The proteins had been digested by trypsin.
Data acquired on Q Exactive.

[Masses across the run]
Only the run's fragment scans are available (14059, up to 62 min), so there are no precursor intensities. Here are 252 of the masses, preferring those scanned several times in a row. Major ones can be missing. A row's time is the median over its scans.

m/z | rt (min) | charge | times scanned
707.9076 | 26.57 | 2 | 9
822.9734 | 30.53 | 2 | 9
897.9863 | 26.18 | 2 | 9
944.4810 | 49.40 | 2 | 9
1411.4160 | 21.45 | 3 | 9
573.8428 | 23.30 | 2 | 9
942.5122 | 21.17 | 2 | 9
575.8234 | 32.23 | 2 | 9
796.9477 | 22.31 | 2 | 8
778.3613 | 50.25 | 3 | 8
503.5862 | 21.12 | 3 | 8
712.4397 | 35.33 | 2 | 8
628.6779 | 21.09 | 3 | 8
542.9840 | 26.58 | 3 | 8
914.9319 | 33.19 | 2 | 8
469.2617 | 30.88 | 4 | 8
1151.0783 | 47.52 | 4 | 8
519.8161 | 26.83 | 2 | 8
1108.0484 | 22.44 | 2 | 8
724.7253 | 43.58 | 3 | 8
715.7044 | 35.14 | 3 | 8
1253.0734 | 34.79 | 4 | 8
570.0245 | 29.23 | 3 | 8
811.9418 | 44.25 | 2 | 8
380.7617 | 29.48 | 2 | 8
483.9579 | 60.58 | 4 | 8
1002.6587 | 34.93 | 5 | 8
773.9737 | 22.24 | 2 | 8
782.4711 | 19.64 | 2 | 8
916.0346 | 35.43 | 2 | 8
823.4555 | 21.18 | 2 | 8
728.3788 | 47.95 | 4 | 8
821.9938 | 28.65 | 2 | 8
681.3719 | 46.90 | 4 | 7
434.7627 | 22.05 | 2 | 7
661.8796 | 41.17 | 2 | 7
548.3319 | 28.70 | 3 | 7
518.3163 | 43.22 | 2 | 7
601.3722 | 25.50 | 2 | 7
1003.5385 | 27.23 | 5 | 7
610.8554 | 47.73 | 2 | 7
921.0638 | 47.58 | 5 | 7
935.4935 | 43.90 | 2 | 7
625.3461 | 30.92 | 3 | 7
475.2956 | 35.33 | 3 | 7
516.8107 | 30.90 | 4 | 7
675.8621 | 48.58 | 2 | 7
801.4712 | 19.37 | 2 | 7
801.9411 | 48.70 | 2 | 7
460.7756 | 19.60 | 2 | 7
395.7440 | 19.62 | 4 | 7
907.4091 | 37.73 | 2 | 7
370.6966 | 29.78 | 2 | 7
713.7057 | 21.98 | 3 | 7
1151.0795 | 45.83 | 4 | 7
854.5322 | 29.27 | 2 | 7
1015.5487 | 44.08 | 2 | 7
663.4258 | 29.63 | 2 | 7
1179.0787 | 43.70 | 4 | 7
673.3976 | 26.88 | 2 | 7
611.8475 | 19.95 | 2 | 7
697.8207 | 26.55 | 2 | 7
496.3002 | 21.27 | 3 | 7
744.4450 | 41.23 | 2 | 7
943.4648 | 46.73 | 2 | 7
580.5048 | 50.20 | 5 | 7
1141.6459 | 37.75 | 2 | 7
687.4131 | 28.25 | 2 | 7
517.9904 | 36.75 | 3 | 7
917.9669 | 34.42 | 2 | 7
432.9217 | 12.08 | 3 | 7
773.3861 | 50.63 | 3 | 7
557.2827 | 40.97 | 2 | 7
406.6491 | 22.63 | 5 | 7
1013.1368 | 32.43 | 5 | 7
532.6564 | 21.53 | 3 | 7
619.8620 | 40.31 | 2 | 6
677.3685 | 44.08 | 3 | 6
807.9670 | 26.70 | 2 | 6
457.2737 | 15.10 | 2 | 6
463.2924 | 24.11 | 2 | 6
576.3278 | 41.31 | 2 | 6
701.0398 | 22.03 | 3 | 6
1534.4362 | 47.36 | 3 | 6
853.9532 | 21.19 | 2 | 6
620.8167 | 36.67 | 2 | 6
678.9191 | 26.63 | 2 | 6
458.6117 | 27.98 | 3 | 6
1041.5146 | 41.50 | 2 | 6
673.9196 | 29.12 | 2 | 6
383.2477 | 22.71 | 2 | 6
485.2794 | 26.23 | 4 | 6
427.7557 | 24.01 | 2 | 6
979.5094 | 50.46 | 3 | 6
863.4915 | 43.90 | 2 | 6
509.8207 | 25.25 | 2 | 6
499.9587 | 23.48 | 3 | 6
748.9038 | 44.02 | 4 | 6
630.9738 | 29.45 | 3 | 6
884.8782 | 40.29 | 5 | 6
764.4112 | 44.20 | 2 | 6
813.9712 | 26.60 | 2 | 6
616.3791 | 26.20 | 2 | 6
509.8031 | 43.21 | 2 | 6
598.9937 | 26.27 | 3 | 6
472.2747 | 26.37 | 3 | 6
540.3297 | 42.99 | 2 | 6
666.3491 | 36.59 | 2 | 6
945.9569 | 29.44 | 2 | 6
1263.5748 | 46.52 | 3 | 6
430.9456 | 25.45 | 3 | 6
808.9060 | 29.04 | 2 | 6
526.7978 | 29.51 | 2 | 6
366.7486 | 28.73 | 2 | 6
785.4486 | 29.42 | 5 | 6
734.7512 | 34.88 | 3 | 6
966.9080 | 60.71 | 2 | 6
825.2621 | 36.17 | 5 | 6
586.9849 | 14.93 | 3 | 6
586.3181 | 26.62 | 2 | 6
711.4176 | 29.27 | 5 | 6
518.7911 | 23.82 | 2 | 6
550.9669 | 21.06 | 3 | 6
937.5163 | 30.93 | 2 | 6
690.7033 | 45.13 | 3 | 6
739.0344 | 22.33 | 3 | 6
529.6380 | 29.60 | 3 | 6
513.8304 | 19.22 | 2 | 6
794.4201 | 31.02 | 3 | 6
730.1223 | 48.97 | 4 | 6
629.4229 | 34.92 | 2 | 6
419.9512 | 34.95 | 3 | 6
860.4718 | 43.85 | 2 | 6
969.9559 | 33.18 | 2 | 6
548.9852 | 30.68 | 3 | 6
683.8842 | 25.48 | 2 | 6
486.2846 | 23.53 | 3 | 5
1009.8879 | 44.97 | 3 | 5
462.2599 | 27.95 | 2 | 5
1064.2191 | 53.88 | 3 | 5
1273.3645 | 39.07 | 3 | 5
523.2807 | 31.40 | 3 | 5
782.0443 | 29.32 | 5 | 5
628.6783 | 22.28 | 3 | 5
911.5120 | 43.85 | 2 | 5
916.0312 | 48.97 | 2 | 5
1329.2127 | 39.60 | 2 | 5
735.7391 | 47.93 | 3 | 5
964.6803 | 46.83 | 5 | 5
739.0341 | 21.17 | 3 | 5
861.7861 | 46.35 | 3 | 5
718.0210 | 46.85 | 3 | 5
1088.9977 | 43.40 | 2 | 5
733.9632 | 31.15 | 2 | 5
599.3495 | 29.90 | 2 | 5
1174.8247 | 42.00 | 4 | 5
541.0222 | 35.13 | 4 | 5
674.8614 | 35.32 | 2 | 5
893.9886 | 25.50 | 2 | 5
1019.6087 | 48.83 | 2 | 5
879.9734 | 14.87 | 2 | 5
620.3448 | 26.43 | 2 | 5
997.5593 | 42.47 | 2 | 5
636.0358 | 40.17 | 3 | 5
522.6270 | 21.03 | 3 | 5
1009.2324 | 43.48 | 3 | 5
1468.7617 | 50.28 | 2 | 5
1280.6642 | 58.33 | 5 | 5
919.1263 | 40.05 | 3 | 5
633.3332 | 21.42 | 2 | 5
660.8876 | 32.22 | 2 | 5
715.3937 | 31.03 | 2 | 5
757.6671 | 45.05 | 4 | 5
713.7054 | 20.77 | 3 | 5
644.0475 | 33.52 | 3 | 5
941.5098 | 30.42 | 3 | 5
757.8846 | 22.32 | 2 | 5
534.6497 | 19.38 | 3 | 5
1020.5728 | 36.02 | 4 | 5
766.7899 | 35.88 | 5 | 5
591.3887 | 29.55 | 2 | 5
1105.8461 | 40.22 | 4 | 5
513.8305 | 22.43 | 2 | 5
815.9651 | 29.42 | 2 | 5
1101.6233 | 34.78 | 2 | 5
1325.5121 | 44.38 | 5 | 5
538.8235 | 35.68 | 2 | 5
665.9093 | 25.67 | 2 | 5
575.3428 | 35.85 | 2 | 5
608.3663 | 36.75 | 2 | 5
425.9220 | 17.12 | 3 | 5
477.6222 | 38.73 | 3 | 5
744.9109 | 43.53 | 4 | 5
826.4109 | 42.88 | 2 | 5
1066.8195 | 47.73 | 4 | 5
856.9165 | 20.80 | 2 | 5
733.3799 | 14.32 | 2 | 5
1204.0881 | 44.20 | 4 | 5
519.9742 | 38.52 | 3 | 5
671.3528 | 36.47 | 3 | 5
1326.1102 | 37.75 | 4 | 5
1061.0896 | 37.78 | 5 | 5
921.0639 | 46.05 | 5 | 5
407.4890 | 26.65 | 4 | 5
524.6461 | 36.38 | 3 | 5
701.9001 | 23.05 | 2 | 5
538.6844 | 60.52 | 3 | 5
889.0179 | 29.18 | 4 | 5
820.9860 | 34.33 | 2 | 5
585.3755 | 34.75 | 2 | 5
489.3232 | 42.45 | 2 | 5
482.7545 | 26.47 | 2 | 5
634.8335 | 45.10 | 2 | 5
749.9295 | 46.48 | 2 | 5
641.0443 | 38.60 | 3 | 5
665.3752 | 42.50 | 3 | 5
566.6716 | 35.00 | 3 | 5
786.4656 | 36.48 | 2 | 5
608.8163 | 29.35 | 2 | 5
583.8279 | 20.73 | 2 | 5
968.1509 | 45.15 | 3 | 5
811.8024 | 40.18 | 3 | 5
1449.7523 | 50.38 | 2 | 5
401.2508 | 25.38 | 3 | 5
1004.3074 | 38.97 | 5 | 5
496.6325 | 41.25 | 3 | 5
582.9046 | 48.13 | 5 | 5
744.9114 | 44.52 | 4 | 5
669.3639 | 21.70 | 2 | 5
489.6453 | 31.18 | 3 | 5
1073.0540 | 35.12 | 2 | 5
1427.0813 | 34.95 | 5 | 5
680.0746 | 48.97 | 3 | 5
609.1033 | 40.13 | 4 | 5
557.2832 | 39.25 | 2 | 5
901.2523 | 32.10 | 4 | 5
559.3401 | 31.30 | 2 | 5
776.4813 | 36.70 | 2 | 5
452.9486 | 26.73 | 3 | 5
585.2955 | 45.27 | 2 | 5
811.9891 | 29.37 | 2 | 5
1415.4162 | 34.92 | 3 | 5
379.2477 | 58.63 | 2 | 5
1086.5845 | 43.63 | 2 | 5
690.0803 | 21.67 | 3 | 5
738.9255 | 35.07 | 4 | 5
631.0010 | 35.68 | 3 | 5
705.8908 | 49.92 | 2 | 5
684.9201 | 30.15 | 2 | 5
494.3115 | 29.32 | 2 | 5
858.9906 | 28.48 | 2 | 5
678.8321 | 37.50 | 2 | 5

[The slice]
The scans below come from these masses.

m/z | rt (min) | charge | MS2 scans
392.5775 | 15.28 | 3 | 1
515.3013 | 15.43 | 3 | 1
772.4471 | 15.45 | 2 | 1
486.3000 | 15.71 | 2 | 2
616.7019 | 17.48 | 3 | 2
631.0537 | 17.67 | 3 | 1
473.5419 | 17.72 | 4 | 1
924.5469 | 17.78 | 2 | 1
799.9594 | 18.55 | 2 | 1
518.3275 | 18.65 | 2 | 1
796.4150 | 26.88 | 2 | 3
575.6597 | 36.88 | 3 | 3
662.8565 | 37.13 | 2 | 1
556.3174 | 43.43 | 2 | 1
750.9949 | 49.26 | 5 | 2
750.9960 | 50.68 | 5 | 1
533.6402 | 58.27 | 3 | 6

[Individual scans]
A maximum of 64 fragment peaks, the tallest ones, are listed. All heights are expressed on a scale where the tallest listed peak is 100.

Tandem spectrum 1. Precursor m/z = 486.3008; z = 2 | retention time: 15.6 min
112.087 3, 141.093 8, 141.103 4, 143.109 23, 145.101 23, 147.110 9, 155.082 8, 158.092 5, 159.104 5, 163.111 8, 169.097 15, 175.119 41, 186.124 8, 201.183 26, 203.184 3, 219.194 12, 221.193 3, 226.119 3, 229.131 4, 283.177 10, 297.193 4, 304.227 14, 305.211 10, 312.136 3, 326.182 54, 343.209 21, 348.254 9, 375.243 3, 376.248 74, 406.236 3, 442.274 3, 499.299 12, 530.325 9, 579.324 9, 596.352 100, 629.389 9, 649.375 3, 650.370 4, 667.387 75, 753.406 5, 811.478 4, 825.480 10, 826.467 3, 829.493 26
Peaks accounted for:
m/z 175.119: y1
m/z 343.209: y3
m/z 442.274: y4
m/z 499.299: y5
m/z 596.352: y6
m/z 376.248: b1
m/z 530.325: b3
m/z 629.389: b4
m/z 158.092: y1-NH3
m/z 229.131: y2-NH3
m/z 326.182: y3-NH3
m/z 579.324: y6-NH3
m/z 348.254: a1
m/z 141.103: int(PA-CO)
m/z 155.082: int(PG)
m/z 169.097: int(PA)
m/z 112.087: immonium R-NH3
m/z 305.211: tag ion
Peptide matches:
* (itraq8)-APGVPAR (0.85)
* something unlisted (0.15)

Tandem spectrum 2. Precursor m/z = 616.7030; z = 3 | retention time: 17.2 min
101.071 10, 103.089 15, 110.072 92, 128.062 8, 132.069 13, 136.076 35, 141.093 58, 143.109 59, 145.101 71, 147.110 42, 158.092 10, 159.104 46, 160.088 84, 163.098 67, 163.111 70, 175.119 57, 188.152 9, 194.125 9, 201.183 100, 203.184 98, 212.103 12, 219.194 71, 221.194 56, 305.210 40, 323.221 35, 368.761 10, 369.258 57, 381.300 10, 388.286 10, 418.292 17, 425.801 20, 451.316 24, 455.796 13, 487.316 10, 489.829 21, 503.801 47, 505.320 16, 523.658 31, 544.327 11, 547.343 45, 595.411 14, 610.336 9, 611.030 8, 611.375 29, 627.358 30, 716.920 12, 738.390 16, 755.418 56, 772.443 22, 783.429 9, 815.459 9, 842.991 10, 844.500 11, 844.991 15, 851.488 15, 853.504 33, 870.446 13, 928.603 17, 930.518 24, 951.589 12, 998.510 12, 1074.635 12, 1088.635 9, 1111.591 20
Peaks accounted for:
m/z 175.119: y1
m/z 627.358: y5
m/z 755.418: y6
m/z 870.446: y7
m/z 998.510: y8
m/z 1111.591: y9
m/z 369.258: b1 2+
m/z 425.801: b2 2+
m/z 489.829: b3 2+
m/z 547.343: b4 2+
m/z 611.375: b5 2+
m/z 716.920: b7 2+
m/z 158.092: y1-NH3
m/z 610.336: y5-NH3
m/z 738.390: y6-NH3
m/z 611.030: precursor-NH3 3+
m/z 101.071: immonium Q
m/z 305.210: tag ion
Peptide matches:
* (itraq8)-K(itraq8)LQDQPNIQR (0.99)

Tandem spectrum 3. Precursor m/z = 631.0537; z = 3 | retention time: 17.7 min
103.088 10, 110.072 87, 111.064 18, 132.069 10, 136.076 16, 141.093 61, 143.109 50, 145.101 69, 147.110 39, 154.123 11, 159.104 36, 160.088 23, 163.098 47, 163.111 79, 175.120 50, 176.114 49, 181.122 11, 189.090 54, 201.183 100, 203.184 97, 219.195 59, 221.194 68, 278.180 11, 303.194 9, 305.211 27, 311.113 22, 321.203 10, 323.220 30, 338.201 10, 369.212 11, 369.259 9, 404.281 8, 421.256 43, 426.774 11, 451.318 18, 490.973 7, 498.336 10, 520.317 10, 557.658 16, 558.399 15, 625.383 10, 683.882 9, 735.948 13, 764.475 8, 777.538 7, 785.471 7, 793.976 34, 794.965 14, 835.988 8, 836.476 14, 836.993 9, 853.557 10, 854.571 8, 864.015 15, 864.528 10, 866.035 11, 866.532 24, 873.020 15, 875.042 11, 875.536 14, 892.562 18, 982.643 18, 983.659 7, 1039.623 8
Peaks accounted for:
m/z 175.120: y1
m/z 421.256: y3
m/z 1039.623: y6
m/z 520.317: y6 2+
m/z 369.259: b1 2+
m/z 426.774: b2 2+
m/z 735.948: b5 2+
m/z 625.383: precursor-NH3 3+
m/z 305.211: tag ion
Peptide matches:
* (itraq8)-K(itraq8)DK(itraq8)ADFVR (0.90)

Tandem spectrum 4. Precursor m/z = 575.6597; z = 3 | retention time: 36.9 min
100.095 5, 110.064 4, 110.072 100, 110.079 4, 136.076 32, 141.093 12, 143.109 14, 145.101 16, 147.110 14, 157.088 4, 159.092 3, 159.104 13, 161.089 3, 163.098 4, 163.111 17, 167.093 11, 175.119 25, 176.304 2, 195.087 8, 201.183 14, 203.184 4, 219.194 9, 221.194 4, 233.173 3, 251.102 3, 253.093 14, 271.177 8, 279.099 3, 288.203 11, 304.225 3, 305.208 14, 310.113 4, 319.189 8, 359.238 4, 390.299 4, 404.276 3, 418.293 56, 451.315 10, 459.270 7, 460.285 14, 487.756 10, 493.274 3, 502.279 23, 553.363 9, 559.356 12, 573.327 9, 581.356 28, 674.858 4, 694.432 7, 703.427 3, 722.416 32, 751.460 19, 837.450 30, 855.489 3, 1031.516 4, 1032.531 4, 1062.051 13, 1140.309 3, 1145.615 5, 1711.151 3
Peaks accounted for:
m/z 175.119: y1
m/z 288.203: y2
m/z 359.238: y3
m/z 460.285: y4
m/z 559.356: y5
m/z 722.416: y6
m/z 837.450: y7
m/z 487.756: y8 2+
m/z 1031.516: y9
m/z 418.293: b1
m/z 581.356: b2
m/z 694.432: b3
m/z 751.460: b4
m/z 502.279: b6 2+
m/z 271.177: y2-NH3
m/z 493.274: b6-H2O 2+
m/z 674.858: b9-H2O 2+
m/z 390.299: a1
m/z 553.363: a2
m/z 167.093: int(GH-CO)
m/z 195.087: int(GH)
m/z 253.093: int(HN(deam))
m/z 310.113: int(GHN(deam))
m/z 110.072: immonium H
m/z 136.076: immonium Y
m/z 305.208: tag ion
Peptide matches:
* (itraq8)-LYLGHN(deam)YVTAIR (0.99)

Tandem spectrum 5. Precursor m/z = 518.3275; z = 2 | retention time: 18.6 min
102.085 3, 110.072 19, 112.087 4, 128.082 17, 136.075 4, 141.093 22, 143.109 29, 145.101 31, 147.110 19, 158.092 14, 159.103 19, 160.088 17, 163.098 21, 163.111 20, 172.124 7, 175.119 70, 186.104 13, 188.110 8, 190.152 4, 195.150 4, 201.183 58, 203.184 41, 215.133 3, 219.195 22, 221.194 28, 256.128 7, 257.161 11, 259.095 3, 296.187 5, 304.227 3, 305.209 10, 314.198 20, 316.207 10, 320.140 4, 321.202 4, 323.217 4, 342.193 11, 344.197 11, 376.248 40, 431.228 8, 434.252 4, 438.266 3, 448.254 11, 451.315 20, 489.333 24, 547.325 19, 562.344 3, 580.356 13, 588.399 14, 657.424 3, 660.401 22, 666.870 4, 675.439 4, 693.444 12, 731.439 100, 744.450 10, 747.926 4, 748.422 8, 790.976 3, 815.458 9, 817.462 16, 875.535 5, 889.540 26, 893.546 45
Peaks accounted for:
m/z 175.119: y1
m/z 448.254: y4
m/z 547.325: y5
m/z 660.401: y6
m/z 376.248: b1
m/z 489.333: b2
m/z 588.399: b3
m/z 675.439: b4
m/z 158.092: y1-NH3
m/z 257.161: y2-NH3
m/z 344.197: y3-NH3
m/z 431.228: y4-NH3
m/z 657.424: b4-H2O
m/z 744.450: b5-H2O
m/z 112.087: immonium R-NH3
Peptide matches:
* (itraq8)-ALVSSVR (0.98)

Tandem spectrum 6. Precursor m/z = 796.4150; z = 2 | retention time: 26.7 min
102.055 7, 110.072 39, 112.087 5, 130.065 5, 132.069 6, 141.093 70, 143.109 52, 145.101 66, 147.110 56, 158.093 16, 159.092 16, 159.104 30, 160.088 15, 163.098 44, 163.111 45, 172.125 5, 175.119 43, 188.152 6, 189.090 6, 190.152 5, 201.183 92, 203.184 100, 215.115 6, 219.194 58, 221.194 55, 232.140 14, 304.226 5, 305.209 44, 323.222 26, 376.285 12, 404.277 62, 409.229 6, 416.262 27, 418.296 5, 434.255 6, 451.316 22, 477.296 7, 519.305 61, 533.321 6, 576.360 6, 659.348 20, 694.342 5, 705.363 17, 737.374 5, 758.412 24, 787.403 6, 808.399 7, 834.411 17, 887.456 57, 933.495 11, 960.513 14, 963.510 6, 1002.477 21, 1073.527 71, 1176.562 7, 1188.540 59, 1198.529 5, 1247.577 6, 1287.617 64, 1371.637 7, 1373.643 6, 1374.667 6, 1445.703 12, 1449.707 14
Peaks accounted for:
m/z 175.119: y1
m/z 232.140: y2
m/z 416.262: y4
m/z 659.348: y7
m/z 758.412: y8
m/z 887.456: y9
m/z 1002.477: y10
m/z 1073.527: y11
m/z 1188.540: y12
m/z 404.277: b1
m/z 519.305: b2
m/z 705.363: b4
m/z 834.411: b5
m/z 933.495: b6
m/z 1176.562: b9
m/z 158.093: y1-NH3
m/z 215.115: y2-NH3
m/z 376.285: a1
m/z 787.403: precursor-H2O 2+
m/z 102.055: immonium E
m/z 112.087: immonium R-NH3
m/z 305.209: tag ion
Peptide matches:
* (itraq8)-VN(deam)ADEVGGEALGR (0.99)

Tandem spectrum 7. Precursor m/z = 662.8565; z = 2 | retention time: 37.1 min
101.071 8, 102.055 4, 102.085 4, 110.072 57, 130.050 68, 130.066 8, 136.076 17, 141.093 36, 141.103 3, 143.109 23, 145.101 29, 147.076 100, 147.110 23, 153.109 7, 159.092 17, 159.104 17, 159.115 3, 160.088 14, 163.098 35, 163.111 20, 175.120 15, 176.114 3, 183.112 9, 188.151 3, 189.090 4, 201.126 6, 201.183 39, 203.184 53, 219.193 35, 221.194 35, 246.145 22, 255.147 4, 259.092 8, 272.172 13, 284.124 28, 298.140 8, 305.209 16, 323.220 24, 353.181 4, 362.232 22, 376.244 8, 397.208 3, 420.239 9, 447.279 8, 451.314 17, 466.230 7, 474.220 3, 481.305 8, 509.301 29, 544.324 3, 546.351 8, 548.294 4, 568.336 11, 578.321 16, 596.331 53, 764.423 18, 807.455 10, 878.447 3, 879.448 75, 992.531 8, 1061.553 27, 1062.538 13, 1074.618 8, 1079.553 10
Peaks accounted for:
m/z 147.076: y1
m/z 246.145: y2
m/z 362.232: b1
m/z 509.301: b2
m/z 596.331: b3
m/z 764.423: b5
m/z 879.448: b6
m/z 992.531: b7
m/z 1079.553: b8
m/z 130.050: y1-NH3
m/z 578.321: b3-H2O
m/z 1061.553: b8-H2O
m/z 481.305: a2
m/z 568.336: a3
m/z 284.124: int(PAD)
m/z 397.208: int(PADI)
m/z 101.071: immonium Q
m/z 305.209: tag ion
Peptide matches:
* (itraq8)-GFSPADISVQ (0.99)

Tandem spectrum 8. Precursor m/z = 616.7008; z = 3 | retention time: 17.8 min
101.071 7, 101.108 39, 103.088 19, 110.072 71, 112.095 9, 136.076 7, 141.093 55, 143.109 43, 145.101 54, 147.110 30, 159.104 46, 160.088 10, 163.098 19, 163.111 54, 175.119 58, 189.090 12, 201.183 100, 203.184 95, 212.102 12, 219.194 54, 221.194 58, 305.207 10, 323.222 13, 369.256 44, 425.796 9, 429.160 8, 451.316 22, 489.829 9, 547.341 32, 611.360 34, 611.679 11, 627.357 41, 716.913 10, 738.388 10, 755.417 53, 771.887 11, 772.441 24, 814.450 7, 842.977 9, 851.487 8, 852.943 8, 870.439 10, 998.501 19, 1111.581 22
Same precursor as scan 2. The peaks in common include scan 2's b4 2+, b7 2+, y1, y5, y6, y7, y8 and y9.
Peaks accounted for:
m/z 175.119: y1
m/z 627.357: y5
m/z 755.417: y6
m/z 870.439: y7
m/z 998.501: y8
m/z 1111.581: y9
m/z 369.256: b1 2+
m/z 425.796: b2 2+
m/z 489.829: b3 2+
m/z 547.341: b4 2+
m/z 716.913: b7 2+
m/z 738.388: y6-NH3
m/z 101.071: immonium Q
Peptide matches:
* (itraq8)-K(itraq8)LQDQPNIQR (0.99)

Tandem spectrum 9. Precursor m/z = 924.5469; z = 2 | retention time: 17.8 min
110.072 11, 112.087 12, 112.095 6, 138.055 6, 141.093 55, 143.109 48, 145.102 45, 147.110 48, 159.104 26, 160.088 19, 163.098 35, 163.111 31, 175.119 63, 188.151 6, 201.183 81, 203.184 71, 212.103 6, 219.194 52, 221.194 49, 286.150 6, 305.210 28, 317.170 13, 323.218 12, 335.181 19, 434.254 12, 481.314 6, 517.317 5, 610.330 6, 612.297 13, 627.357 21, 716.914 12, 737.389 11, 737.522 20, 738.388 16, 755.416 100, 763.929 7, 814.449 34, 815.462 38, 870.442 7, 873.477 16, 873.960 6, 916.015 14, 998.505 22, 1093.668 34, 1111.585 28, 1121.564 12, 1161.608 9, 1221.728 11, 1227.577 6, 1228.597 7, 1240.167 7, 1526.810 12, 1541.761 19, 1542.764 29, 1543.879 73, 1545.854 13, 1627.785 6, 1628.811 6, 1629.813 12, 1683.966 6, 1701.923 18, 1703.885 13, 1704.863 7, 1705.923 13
Same neutral mass as scan 8, in a different charge state and at about the same time. Recurring here: scan 8's b7 2+, y1, y5, y6, y7, y8 and y9.
Peaks accounted for:
m/z 175.119: y1
m/z 627.357: y5
m/z 755.416: y6
m/z 870.442: y7
m/z 998.505: y8
m/z 1111.585: y9
m/z 737.522: b1
m/z 1093.668: b4
m/z 1221.728: b5
m/z 716.914: b7 2+
m/z 286.150: y2-NH3
m/z 610.330: y5-NH3
m/z 738.388: y6-NH3
m/z 112.087: immonium R-NH3
Peptide matches:
* (itraq8)-K(itraq8)LQDQPNIQR (0.99)

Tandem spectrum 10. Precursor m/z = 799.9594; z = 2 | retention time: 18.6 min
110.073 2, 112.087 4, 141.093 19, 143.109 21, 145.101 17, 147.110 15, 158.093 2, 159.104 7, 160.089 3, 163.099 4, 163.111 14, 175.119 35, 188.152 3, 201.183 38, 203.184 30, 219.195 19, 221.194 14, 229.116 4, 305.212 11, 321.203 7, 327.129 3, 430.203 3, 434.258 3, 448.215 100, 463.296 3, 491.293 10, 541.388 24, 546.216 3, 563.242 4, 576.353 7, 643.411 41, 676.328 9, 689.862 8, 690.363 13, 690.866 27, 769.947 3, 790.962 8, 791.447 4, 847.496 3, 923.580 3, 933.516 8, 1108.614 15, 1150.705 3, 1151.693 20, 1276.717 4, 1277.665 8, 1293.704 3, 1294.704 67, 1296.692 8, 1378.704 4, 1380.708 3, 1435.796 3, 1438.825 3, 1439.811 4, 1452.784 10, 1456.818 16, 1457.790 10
Peaks accounted for:
m/z 175.119: y1
m/z 448.215: y4
m/z 563.242: y5
m/z 676.328: y6
m/z 1108.614: y7
m/z 491.293: b1
m/z 923.580: b2
m/z 1151.693: b4
m/z 576.353: b4 2+
m/z 158.093: y1-NH3
m/z 430.203: y4-H2O
m/z 546.216: y5-NH3
m/z 463.296: a1
m/z 790.962: precursor-H2O 2+
m/z 791.447: precursor-NH3 2+
m/z 112.087: immonium R-NH3
m/z 305.212: tag ion
Peptide matches:
* (itraq8)-WK(itraq8)IDGSER (0.99)

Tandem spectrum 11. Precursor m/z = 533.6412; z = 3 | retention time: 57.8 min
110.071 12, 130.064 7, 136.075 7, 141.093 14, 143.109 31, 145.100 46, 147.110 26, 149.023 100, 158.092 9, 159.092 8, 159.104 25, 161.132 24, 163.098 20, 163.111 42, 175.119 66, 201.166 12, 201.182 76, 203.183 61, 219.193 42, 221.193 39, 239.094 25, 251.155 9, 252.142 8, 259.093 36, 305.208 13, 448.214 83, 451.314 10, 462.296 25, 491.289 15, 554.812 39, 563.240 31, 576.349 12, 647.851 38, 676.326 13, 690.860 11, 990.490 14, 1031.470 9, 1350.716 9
The same neutral mass as scan 10, in a different charge state, but 39 min later. Shared peaks include scan 10's b1, b4 2+, y1, y4, y5 and y6.
Peaks accounted for:
m/z 175.119: y1
m/z 448.214: y4
m/z 563.240: y5
m/z 676.326: y6
m/z 554.812: y7 2+
m/z 491.289: b1
m/z 462.296: b2 2+
m/z 576.349: b4 2+
m/z 158.092: y1-NH3
m/z 159.092: immonium W
Peptide matches:
* (itraq8)-WK(itraq8)IDGSER (0.99)

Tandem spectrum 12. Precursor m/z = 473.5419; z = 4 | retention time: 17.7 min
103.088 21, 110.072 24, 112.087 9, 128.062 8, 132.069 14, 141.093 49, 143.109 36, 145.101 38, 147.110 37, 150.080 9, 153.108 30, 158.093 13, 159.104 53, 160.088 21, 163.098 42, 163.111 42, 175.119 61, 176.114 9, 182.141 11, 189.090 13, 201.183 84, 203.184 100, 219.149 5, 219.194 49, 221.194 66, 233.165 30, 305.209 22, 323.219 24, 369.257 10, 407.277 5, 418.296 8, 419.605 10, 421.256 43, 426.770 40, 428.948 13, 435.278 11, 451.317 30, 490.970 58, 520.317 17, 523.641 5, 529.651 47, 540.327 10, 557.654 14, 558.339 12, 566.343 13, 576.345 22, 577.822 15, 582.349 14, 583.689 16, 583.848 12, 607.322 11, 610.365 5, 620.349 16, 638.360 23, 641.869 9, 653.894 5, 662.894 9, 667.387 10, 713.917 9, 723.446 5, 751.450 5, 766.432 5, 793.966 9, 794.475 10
The same neutral mass as scan 3, in a different charge state and at about the same time. Shared peaks include scan 3's b1 2+, b2 2+, y1, y3 and y6 2+.
Peaks accounted for:
m/z 175.119: y1
m/z 421.256: y3
m/z 607.322: y5
m/z 520.317: y6 2+
m/z 577.822: y7 2+
m/z 369.257: b1 2+
m/z 426.770: b2 2+
m/z 428.948: b3 3+
m/z 490.970: b5 3+
m/z 158.093: y1-NH3
m/z 112.087: immonium R-NH3
m/z 305.209: tag ion
Peptide matches:
* (itraq8)-K(itraq8)DK(itraq8)ADFVR (0.95)

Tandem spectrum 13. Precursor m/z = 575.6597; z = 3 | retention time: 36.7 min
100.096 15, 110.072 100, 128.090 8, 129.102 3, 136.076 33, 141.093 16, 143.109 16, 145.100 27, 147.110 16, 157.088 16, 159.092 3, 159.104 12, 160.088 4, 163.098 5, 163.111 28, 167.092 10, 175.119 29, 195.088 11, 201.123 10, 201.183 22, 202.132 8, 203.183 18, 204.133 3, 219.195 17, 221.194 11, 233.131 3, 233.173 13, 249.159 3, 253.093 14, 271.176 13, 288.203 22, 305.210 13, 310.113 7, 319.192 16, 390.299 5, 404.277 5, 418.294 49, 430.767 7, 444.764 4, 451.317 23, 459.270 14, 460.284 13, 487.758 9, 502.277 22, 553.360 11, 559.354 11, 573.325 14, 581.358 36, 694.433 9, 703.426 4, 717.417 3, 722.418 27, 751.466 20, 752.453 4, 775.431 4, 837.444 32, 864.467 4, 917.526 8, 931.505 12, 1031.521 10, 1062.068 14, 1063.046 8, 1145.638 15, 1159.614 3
Same precursor as scan 4 and at about the same time. Shared peaks include that scan's y1, y2, y4, y5, y6, y7, y8 2+ and y9.
Peaks accounted for:
m/z 175.119: y1
m/z 288.203: y2
m/z 460.284: y4
m/z 559.354: y5
m/z 722.418: y6
m/z 837.444: y7
m/z 487.758: y8 2+
m/z 1031.521: y9
m/z 418.294: b1
m/z 581.358: b2
m/z 694.433: b3
m/z 751.466: b4
m/z 444.764: b5 2+
m/z 502.277: b6 2+
m/z 271.176: y2-NH3
m/z 390.299: a1
m/z 553.360: a2
m/z 167.092: int(GH-CO)
m/z 195.088: int(GH)
m/z 201.123: int(VT)
m/z 253.093: int(HN(deam))
m/z 310.113: int(GHN(deam))
m/z 110.072: immonium H
m/z 136.076: immonium Y
m/z 305.210: tag ion
Peptide matches:
* (itraq8)-LYLGHN(deam)YVTAIR (0.99)

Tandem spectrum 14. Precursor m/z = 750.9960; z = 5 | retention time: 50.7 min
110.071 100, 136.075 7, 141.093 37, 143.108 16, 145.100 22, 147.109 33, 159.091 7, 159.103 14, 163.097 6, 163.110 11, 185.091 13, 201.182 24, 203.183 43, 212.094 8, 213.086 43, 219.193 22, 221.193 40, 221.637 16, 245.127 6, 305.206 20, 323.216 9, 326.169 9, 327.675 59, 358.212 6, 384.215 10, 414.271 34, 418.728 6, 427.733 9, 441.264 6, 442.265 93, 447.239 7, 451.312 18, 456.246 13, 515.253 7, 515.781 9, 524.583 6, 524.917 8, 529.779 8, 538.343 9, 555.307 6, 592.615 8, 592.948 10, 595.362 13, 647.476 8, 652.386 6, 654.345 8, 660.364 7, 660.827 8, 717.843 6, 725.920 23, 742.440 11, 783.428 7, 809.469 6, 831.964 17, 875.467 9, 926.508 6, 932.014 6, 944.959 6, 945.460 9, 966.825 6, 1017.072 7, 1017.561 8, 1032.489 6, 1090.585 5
Peaks accounted for:
m/z 451.312: y1
m/z 538.343: y2
m/z 595.362: y3
m/z 742.440: y4
m/z 652.386: y6 2+
m/z 725.920: y7 2+
m/z 783.428: y8 2+
m/z 831.964: y9 2+
m/z 875.467: y10 2+
m/z 932.014: y11 2+
m/z 1017.072: y13 2+
m/z 1090.585: y14 2+
m/z 442.265: b1
m/z 221.637: b1 2+
m/z 654.345: b3
m/z 327.675: b3 2+
m/z 384.215: b4 2+
m/z 427.733: b5 2+
m/z 456.246: b6 2+
m/z 529.779: b7 2+
m/z 660.827: b9 2+
m/z 717.843: b10 2+
m/z 524.583: b11 3+
m/z 592.615: b13 3+
m/z 944.959: b14 2+
m/z 418.728: b5-H2O 2+
m/z 447.239: b6-H2O 2+
m/z 414.271: a1
m/z 185.091: int(SP)
m/z 213.086: int(PD)
m/z 326.169: int(PDL)
m/z 110.071: immonium H
m/z 524.917: b11 3+ isotope
m/z 592.948: b13 3+ isotope
m/z 945.460: b14 2+ isotope
Peptide matches:
* (itraq8)-HPDLSGFFDNHFGLISPN(deam)FK(itraq8)EFGSK(itraq8) (0.98)

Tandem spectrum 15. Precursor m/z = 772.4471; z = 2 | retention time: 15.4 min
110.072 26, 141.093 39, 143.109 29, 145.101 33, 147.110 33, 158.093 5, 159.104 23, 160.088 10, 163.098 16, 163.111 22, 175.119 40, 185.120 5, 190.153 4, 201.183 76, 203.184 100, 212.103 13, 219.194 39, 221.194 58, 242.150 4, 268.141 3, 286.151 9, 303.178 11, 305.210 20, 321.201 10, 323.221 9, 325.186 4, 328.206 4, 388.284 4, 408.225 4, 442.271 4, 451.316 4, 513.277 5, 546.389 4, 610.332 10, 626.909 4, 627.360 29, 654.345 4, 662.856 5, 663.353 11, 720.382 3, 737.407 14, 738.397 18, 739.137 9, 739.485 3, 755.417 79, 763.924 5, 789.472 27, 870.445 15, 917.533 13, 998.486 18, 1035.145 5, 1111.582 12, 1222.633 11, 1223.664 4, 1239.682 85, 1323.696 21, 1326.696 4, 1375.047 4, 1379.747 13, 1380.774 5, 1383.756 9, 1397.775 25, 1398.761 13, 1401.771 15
Against scan 9, the neutral mass is about 304.20 Da lighter. Shared peaks include scan 9's y1, y5, y6, y7, y8 and y9. Moved by the same mass: that scan's b4 to 789.472, b5 to 917.533.
Peaks accounted for:
m/z 175.119: y1
m/z 303.178: y2
m/z 627.360: y5
m/z 755.417: y6
m/z 870.445: y7
m/z 998.486: y8
m/z 1111.582: y9
m/z 546.389: b2
m/z 789.472: b4
m/z 917.533: b5
m/z 158.093: y1-NH3
m/z 286.151: y2-NH3
m/z 513.277: y4-NH3
m/z 610.332: y5-NH3
m/z 738.397: y6-NH3
m/z 763.924: precursor-NH3 2+
m/z 325.186: int(PNI)
m/z 305.210: tag ion
Peptide matches:
* (itraq8)-KLQDQPNIQR (0.55)
* K(itraq8)LQDQPNIQR (0.40)
Same sequence; the site is what is uncertain.

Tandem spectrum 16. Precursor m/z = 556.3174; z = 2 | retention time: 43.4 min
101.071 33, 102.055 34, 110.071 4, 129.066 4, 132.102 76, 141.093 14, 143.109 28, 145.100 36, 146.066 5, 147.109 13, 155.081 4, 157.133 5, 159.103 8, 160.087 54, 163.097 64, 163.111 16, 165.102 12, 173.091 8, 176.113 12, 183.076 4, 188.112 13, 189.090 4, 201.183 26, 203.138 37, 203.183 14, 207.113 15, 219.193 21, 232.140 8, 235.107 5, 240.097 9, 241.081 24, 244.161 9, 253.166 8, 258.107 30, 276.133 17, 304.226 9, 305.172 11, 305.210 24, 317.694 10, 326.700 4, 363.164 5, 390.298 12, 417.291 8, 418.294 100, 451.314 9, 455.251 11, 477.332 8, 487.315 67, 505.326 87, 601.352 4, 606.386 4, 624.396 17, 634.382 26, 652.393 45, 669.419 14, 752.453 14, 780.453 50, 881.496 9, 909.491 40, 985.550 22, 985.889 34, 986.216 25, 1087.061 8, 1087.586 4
Peaks accounted for:
m/z 132.102: y1
m/z 203.138: y2
m/z 418.294: b1
m/z 505.326: b2
m/z 652.393: b3
m/z 780.453: b4
m/z 909.491: b5
m/z 487.315: b2-H2O
m/z 634.382: b3-H2O
m/z 390.298: a1
m/z 477.332: a2
m/z 624.396: a3
m/z 752.453: a4
m/z 881.496: a5
m/z 207.113: int(SF-CO)
m/z 235.107: int(SF)
m/z 240.097: int(QE-H2O)
m/z 258.107: int(QE)
m/z 276.133: int(FQ)
m/z 363.164: int(SFQ)
m/z 101.071: immonium Q
m/z 102.055: immonium E
m/z 305.210: tag ion
Peptide matches:
* (itraq8)-LSFQEAL (0.99)

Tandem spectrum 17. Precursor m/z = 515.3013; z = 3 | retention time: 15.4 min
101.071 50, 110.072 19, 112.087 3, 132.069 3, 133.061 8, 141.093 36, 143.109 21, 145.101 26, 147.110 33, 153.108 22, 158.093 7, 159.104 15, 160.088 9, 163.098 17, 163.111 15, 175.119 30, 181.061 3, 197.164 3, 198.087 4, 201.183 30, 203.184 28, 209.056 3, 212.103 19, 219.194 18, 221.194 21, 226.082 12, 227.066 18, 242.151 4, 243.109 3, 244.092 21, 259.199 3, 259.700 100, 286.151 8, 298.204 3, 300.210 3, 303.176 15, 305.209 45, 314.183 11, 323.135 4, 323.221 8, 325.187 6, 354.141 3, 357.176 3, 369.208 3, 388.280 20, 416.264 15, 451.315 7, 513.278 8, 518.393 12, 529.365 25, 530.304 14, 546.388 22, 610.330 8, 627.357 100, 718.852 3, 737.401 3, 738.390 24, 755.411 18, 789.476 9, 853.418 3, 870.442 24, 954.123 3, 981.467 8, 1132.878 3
Compared with scan 9, this peptide measures about 304.20 Da lighter. Recurring here: scan 9's y1, y5, y6 and y7. Moved by the same mass: scan 9's b4 to 789.476.
Peaks accounted for:
m/z 175.119: y1
m/z 303.176: y2
m/z 416.264: y3
m/z 530.304: y4
m/z 627.357: y5
m/z 314.183: y5 2+
m/z 755.411: y6
m/z 870.442: y7
m/z 546.388: b2
m/z 789.476: b4
m/z 158.093: y1-NH3
m/z 286.151: y2-NH3
m/z 513.278: y4-NH3
m/z 610.330: y5-NH3
m/z 738.390: y6-NH3
m/z 853.418: y7-NH3
m/z 981.467: y8-NH3
m/z 529.365: b2-NH3
m/z 518.393: a2
m/z 325.187: int(PNI)
m/z 357.176: int(LQD)
m/z 101.071: immonium Q
m/z 112.087: immonium R-NH3
Peptide matches:
* (itraq8)-KLQDQPNIQR (0.50)
* K(itraq8)LQDQPNIQR (0.45)
Same sequence; the site is what is uncertain.

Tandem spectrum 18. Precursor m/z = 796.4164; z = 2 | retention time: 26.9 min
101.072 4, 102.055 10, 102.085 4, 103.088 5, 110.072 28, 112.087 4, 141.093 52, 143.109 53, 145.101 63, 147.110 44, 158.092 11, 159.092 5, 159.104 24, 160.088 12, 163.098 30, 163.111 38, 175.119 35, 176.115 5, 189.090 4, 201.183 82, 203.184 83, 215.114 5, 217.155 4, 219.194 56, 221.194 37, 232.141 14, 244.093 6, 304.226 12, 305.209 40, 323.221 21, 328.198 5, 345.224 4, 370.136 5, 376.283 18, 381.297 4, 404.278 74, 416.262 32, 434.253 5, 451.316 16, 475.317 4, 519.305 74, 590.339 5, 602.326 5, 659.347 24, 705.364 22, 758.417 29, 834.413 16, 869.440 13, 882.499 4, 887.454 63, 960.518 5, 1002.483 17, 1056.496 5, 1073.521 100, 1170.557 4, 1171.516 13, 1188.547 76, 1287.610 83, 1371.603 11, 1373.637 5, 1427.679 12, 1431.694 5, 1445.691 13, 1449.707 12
The same precursor as scan 6 and at about the same time. Shared peaks include that scan's y2, y4, y7, y8, y9, y10, y11 and y12.
Peaks accounted for:
m/z 175.119: y1
m/z 232.141: y2
m/z 345.224: y3
m/z 416.262: y4
m/z 602.326: y6
m/z 659.347: y7
m/z 758.417: y8
m/z 887.454: y9
m/z 1002.483: y10
m/z 1073.521: y11
m/z 1188.547: y12
m/z 404.278: b1
m/z 519.305: b2
m/z 590.339: b3
m/z 705.364: b4
m/z 834.413: b5
m/z 158.092: y1-NH3
m/z 215.114: y2-NH3
m/z 328.198: y3-NH3
m/z 869.440: y9-H2O
m/z 1056.496: y11-NH3
m/z 1170.557: y12-H2O
m/z 1171.516: y12-NH3
m/z 376.283: a1
m/z 244.093: int(GGE)
m/z 102.055: immonium E
m/z 112.087: immonium R-NH3
m/z 305.209: tag ion
Peptide matches:
* (itraq8)-VN(deam)ADEVGGEALGR (0.99)

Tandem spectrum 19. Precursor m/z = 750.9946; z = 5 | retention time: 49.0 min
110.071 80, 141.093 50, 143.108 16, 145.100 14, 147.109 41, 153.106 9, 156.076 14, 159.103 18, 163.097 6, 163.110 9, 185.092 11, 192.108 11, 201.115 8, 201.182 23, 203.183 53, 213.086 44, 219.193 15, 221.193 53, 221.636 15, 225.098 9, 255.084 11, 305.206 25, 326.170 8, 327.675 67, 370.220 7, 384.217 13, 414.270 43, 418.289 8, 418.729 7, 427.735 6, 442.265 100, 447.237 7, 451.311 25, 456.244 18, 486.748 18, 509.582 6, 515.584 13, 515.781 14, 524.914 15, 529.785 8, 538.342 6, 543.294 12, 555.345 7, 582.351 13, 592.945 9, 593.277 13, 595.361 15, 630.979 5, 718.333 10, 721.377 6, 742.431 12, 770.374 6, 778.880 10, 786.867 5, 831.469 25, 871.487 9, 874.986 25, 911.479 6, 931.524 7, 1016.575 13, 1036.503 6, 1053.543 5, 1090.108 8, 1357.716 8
Same precursor as scan 14, but 2 min earlier. A modification may sit on another residue here, which would move the fragments between the two sites. Shared peaks include that scan's b4 2+, b5 2+, b6 2+, b7 2+, y1, y2, y3 and y4.
Peaks accounted for:
m/z 451.311: y1
m/z 538.342: y2
m/z 595.361: y3
m/z 742.431: y4
m/z 871.487: y5
m/z 831.469: y9 2+
m/z 874.986: y10 2+
m/z 931.524: y11 2+
m/z 1016.575: y13 2+
m/z 1090.108: y14 2+
m/z 442.265: b1
m/z 221.636: b1 2+
m/z 327.675: b3 2+
m/z 384.217: b4 2+
m/z 427.735: b5 2+
m/z 911.479: b6
m/z 456.244: b6 2+
m/z 529.785: b7 2+
m/z 718.333: b10 2+
m/z 786.867: b11 2+
m/z 524.914: b11 3+
m/z 592.945: b13 3+
m/z 418.729: b5-H2O 2+
m/z 447.237: b6-H2O 2+
m/z 1036.503: b16-H2O 2+
m/z 414.270: a1
m/z 185.092: int(SP)
m/z 213.086: int(PD)
m/z 110.071: immonium H
m/z 593.277: b13 3+ isotope
Peptide matches:
* (itraq8)-HPDLSGFFDN(deam)HFGLISPNFK(itraq8)EFGSK(itraq8) (0.95)

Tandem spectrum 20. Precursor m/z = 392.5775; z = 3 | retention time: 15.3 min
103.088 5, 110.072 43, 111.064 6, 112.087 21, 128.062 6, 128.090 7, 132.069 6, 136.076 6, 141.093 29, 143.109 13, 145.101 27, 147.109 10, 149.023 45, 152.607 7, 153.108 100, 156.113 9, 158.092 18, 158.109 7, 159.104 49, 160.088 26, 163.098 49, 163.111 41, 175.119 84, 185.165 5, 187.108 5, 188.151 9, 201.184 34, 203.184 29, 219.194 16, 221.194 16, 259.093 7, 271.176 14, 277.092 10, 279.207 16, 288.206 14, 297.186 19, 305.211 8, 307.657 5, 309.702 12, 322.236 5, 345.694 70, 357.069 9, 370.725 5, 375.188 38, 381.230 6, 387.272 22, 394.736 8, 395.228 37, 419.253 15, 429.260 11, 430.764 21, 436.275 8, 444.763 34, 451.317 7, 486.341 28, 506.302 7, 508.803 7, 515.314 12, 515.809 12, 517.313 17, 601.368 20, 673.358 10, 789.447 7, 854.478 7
Peaks accounted for:
m/z 175.119: y1
m/z 288.206: y2
m/z 387.272: y3
m/z 486.341: y4
m/z 601.368: y5
m/z 419.253: b1
m/z 345.694: b3 2+
m/z 789.447: b4
m/z 395.228: b4 2+
m/z 444.763: b5 2+
m/z 158.092: y1-NH3
m/z 271.176: y2-NH3
m/z 370.725: y6-NH3 2+
m/z 673.358: b3-NH3
m/z 112.087: immonium R-NH3
m/z 305.211: tag ion
Peptide matches:
* (itraq8)-NRDVVLR (0.99)

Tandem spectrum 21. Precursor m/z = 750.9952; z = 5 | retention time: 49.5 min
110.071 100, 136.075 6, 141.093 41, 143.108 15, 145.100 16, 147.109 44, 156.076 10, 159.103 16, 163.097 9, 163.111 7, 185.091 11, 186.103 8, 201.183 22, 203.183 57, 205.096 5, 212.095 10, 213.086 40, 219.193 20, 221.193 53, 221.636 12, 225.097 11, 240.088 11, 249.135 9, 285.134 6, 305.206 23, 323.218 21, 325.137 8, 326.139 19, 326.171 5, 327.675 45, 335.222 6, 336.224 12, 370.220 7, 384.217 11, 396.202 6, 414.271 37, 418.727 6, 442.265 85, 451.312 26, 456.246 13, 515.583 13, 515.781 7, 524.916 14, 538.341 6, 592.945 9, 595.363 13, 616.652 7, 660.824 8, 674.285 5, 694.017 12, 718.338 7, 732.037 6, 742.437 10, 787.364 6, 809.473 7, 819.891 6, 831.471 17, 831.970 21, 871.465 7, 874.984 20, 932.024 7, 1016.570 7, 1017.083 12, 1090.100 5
The same precursor as scan 19. The peaks in common include that scan's y1, y2, y3, y4, y9 2+, y10 2+, y13 2+ and y14 2+.
Peaks accounted for:
m/z 451.312: y1
m/z 538.341: y2
m/z 595.363: y3
m/z 742.437: y4
m/z 871.465: y5
m/z 831.471: y9 2+
m/z 874.984: y10 2+
m/z 1016.570: y13 2+
m/z 1090.100: y14 2+
m/z 442.265: b1
m/z 221.636: b1 2+
m/z 327.675: b3 2+
m/z 384.217: b4 2+
m/z 456.246: b6 2+
m/z 660.824: b9 2+
m/z 718.338: b10 2+
m/z 524.916: b11 3+
m/z 592.945: b13 3+
m/z 418.727: b5-H2O 2+
m/z 414.271: a1
m/z 185.091: int(SP)
m/z 205.096: int(GF)
m/z 213.086: int(PD)
m/z 285.134: int(HF)
m/z 110.071: immonium H
m/z 831.970: y9 2+ isotope
Peptide matches:
* (itraq8)-HPDLSGFFDN(deam)HFGLISPNFK(itraq8)EFGSK(itraq8) (0.95)

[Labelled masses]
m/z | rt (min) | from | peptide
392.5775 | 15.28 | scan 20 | (itraq8)-NRDVVLR
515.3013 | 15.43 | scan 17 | (itraq8)-KLQDQPNIQR (site uncertain)
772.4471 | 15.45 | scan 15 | (itraq8)-KLQDQPNIQR (site uncertain)
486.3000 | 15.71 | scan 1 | (itraq8)-APGVPAR
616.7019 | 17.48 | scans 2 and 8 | (itraq8)-K(itraq8)LQDQPNIQR
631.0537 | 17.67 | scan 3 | (itraq8)-K(itraq8)DK(itraq8)ADFVR
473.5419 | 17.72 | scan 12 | (itraq8)-K(itraq8)DK(itraq8)ADFVR
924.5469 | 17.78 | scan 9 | (itraq8)-K(itraq8)LQDQPNIQR
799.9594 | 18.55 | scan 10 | (itraq8)-WK(itraq8)IDGSER
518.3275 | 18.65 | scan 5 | (itraq8)-ALVSSVR
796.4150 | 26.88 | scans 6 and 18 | (itraq8)-VN(deam)ADEVGGEALGR
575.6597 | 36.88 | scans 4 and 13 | (itraq8)-LYLGHN(deam)YVTAIR
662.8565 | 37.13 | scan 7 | (itraq8)-GFSPADISVQ
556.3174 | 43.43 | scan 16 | (itraq8)-LSFQEAL
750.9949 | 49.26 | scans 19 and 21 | (itraq8)-HPDLSGFFDN(deam)HFGLISPNFK(itraq8)EFGSK(itraq8)
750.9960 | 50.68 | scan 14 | (itraq8)-HPDLSGFFDNHFGLISPN(deam)FK(itraq8)EFGSK(itraq8)
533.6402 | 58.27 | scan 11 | (itraq8)-WK(itraq8)IDGSER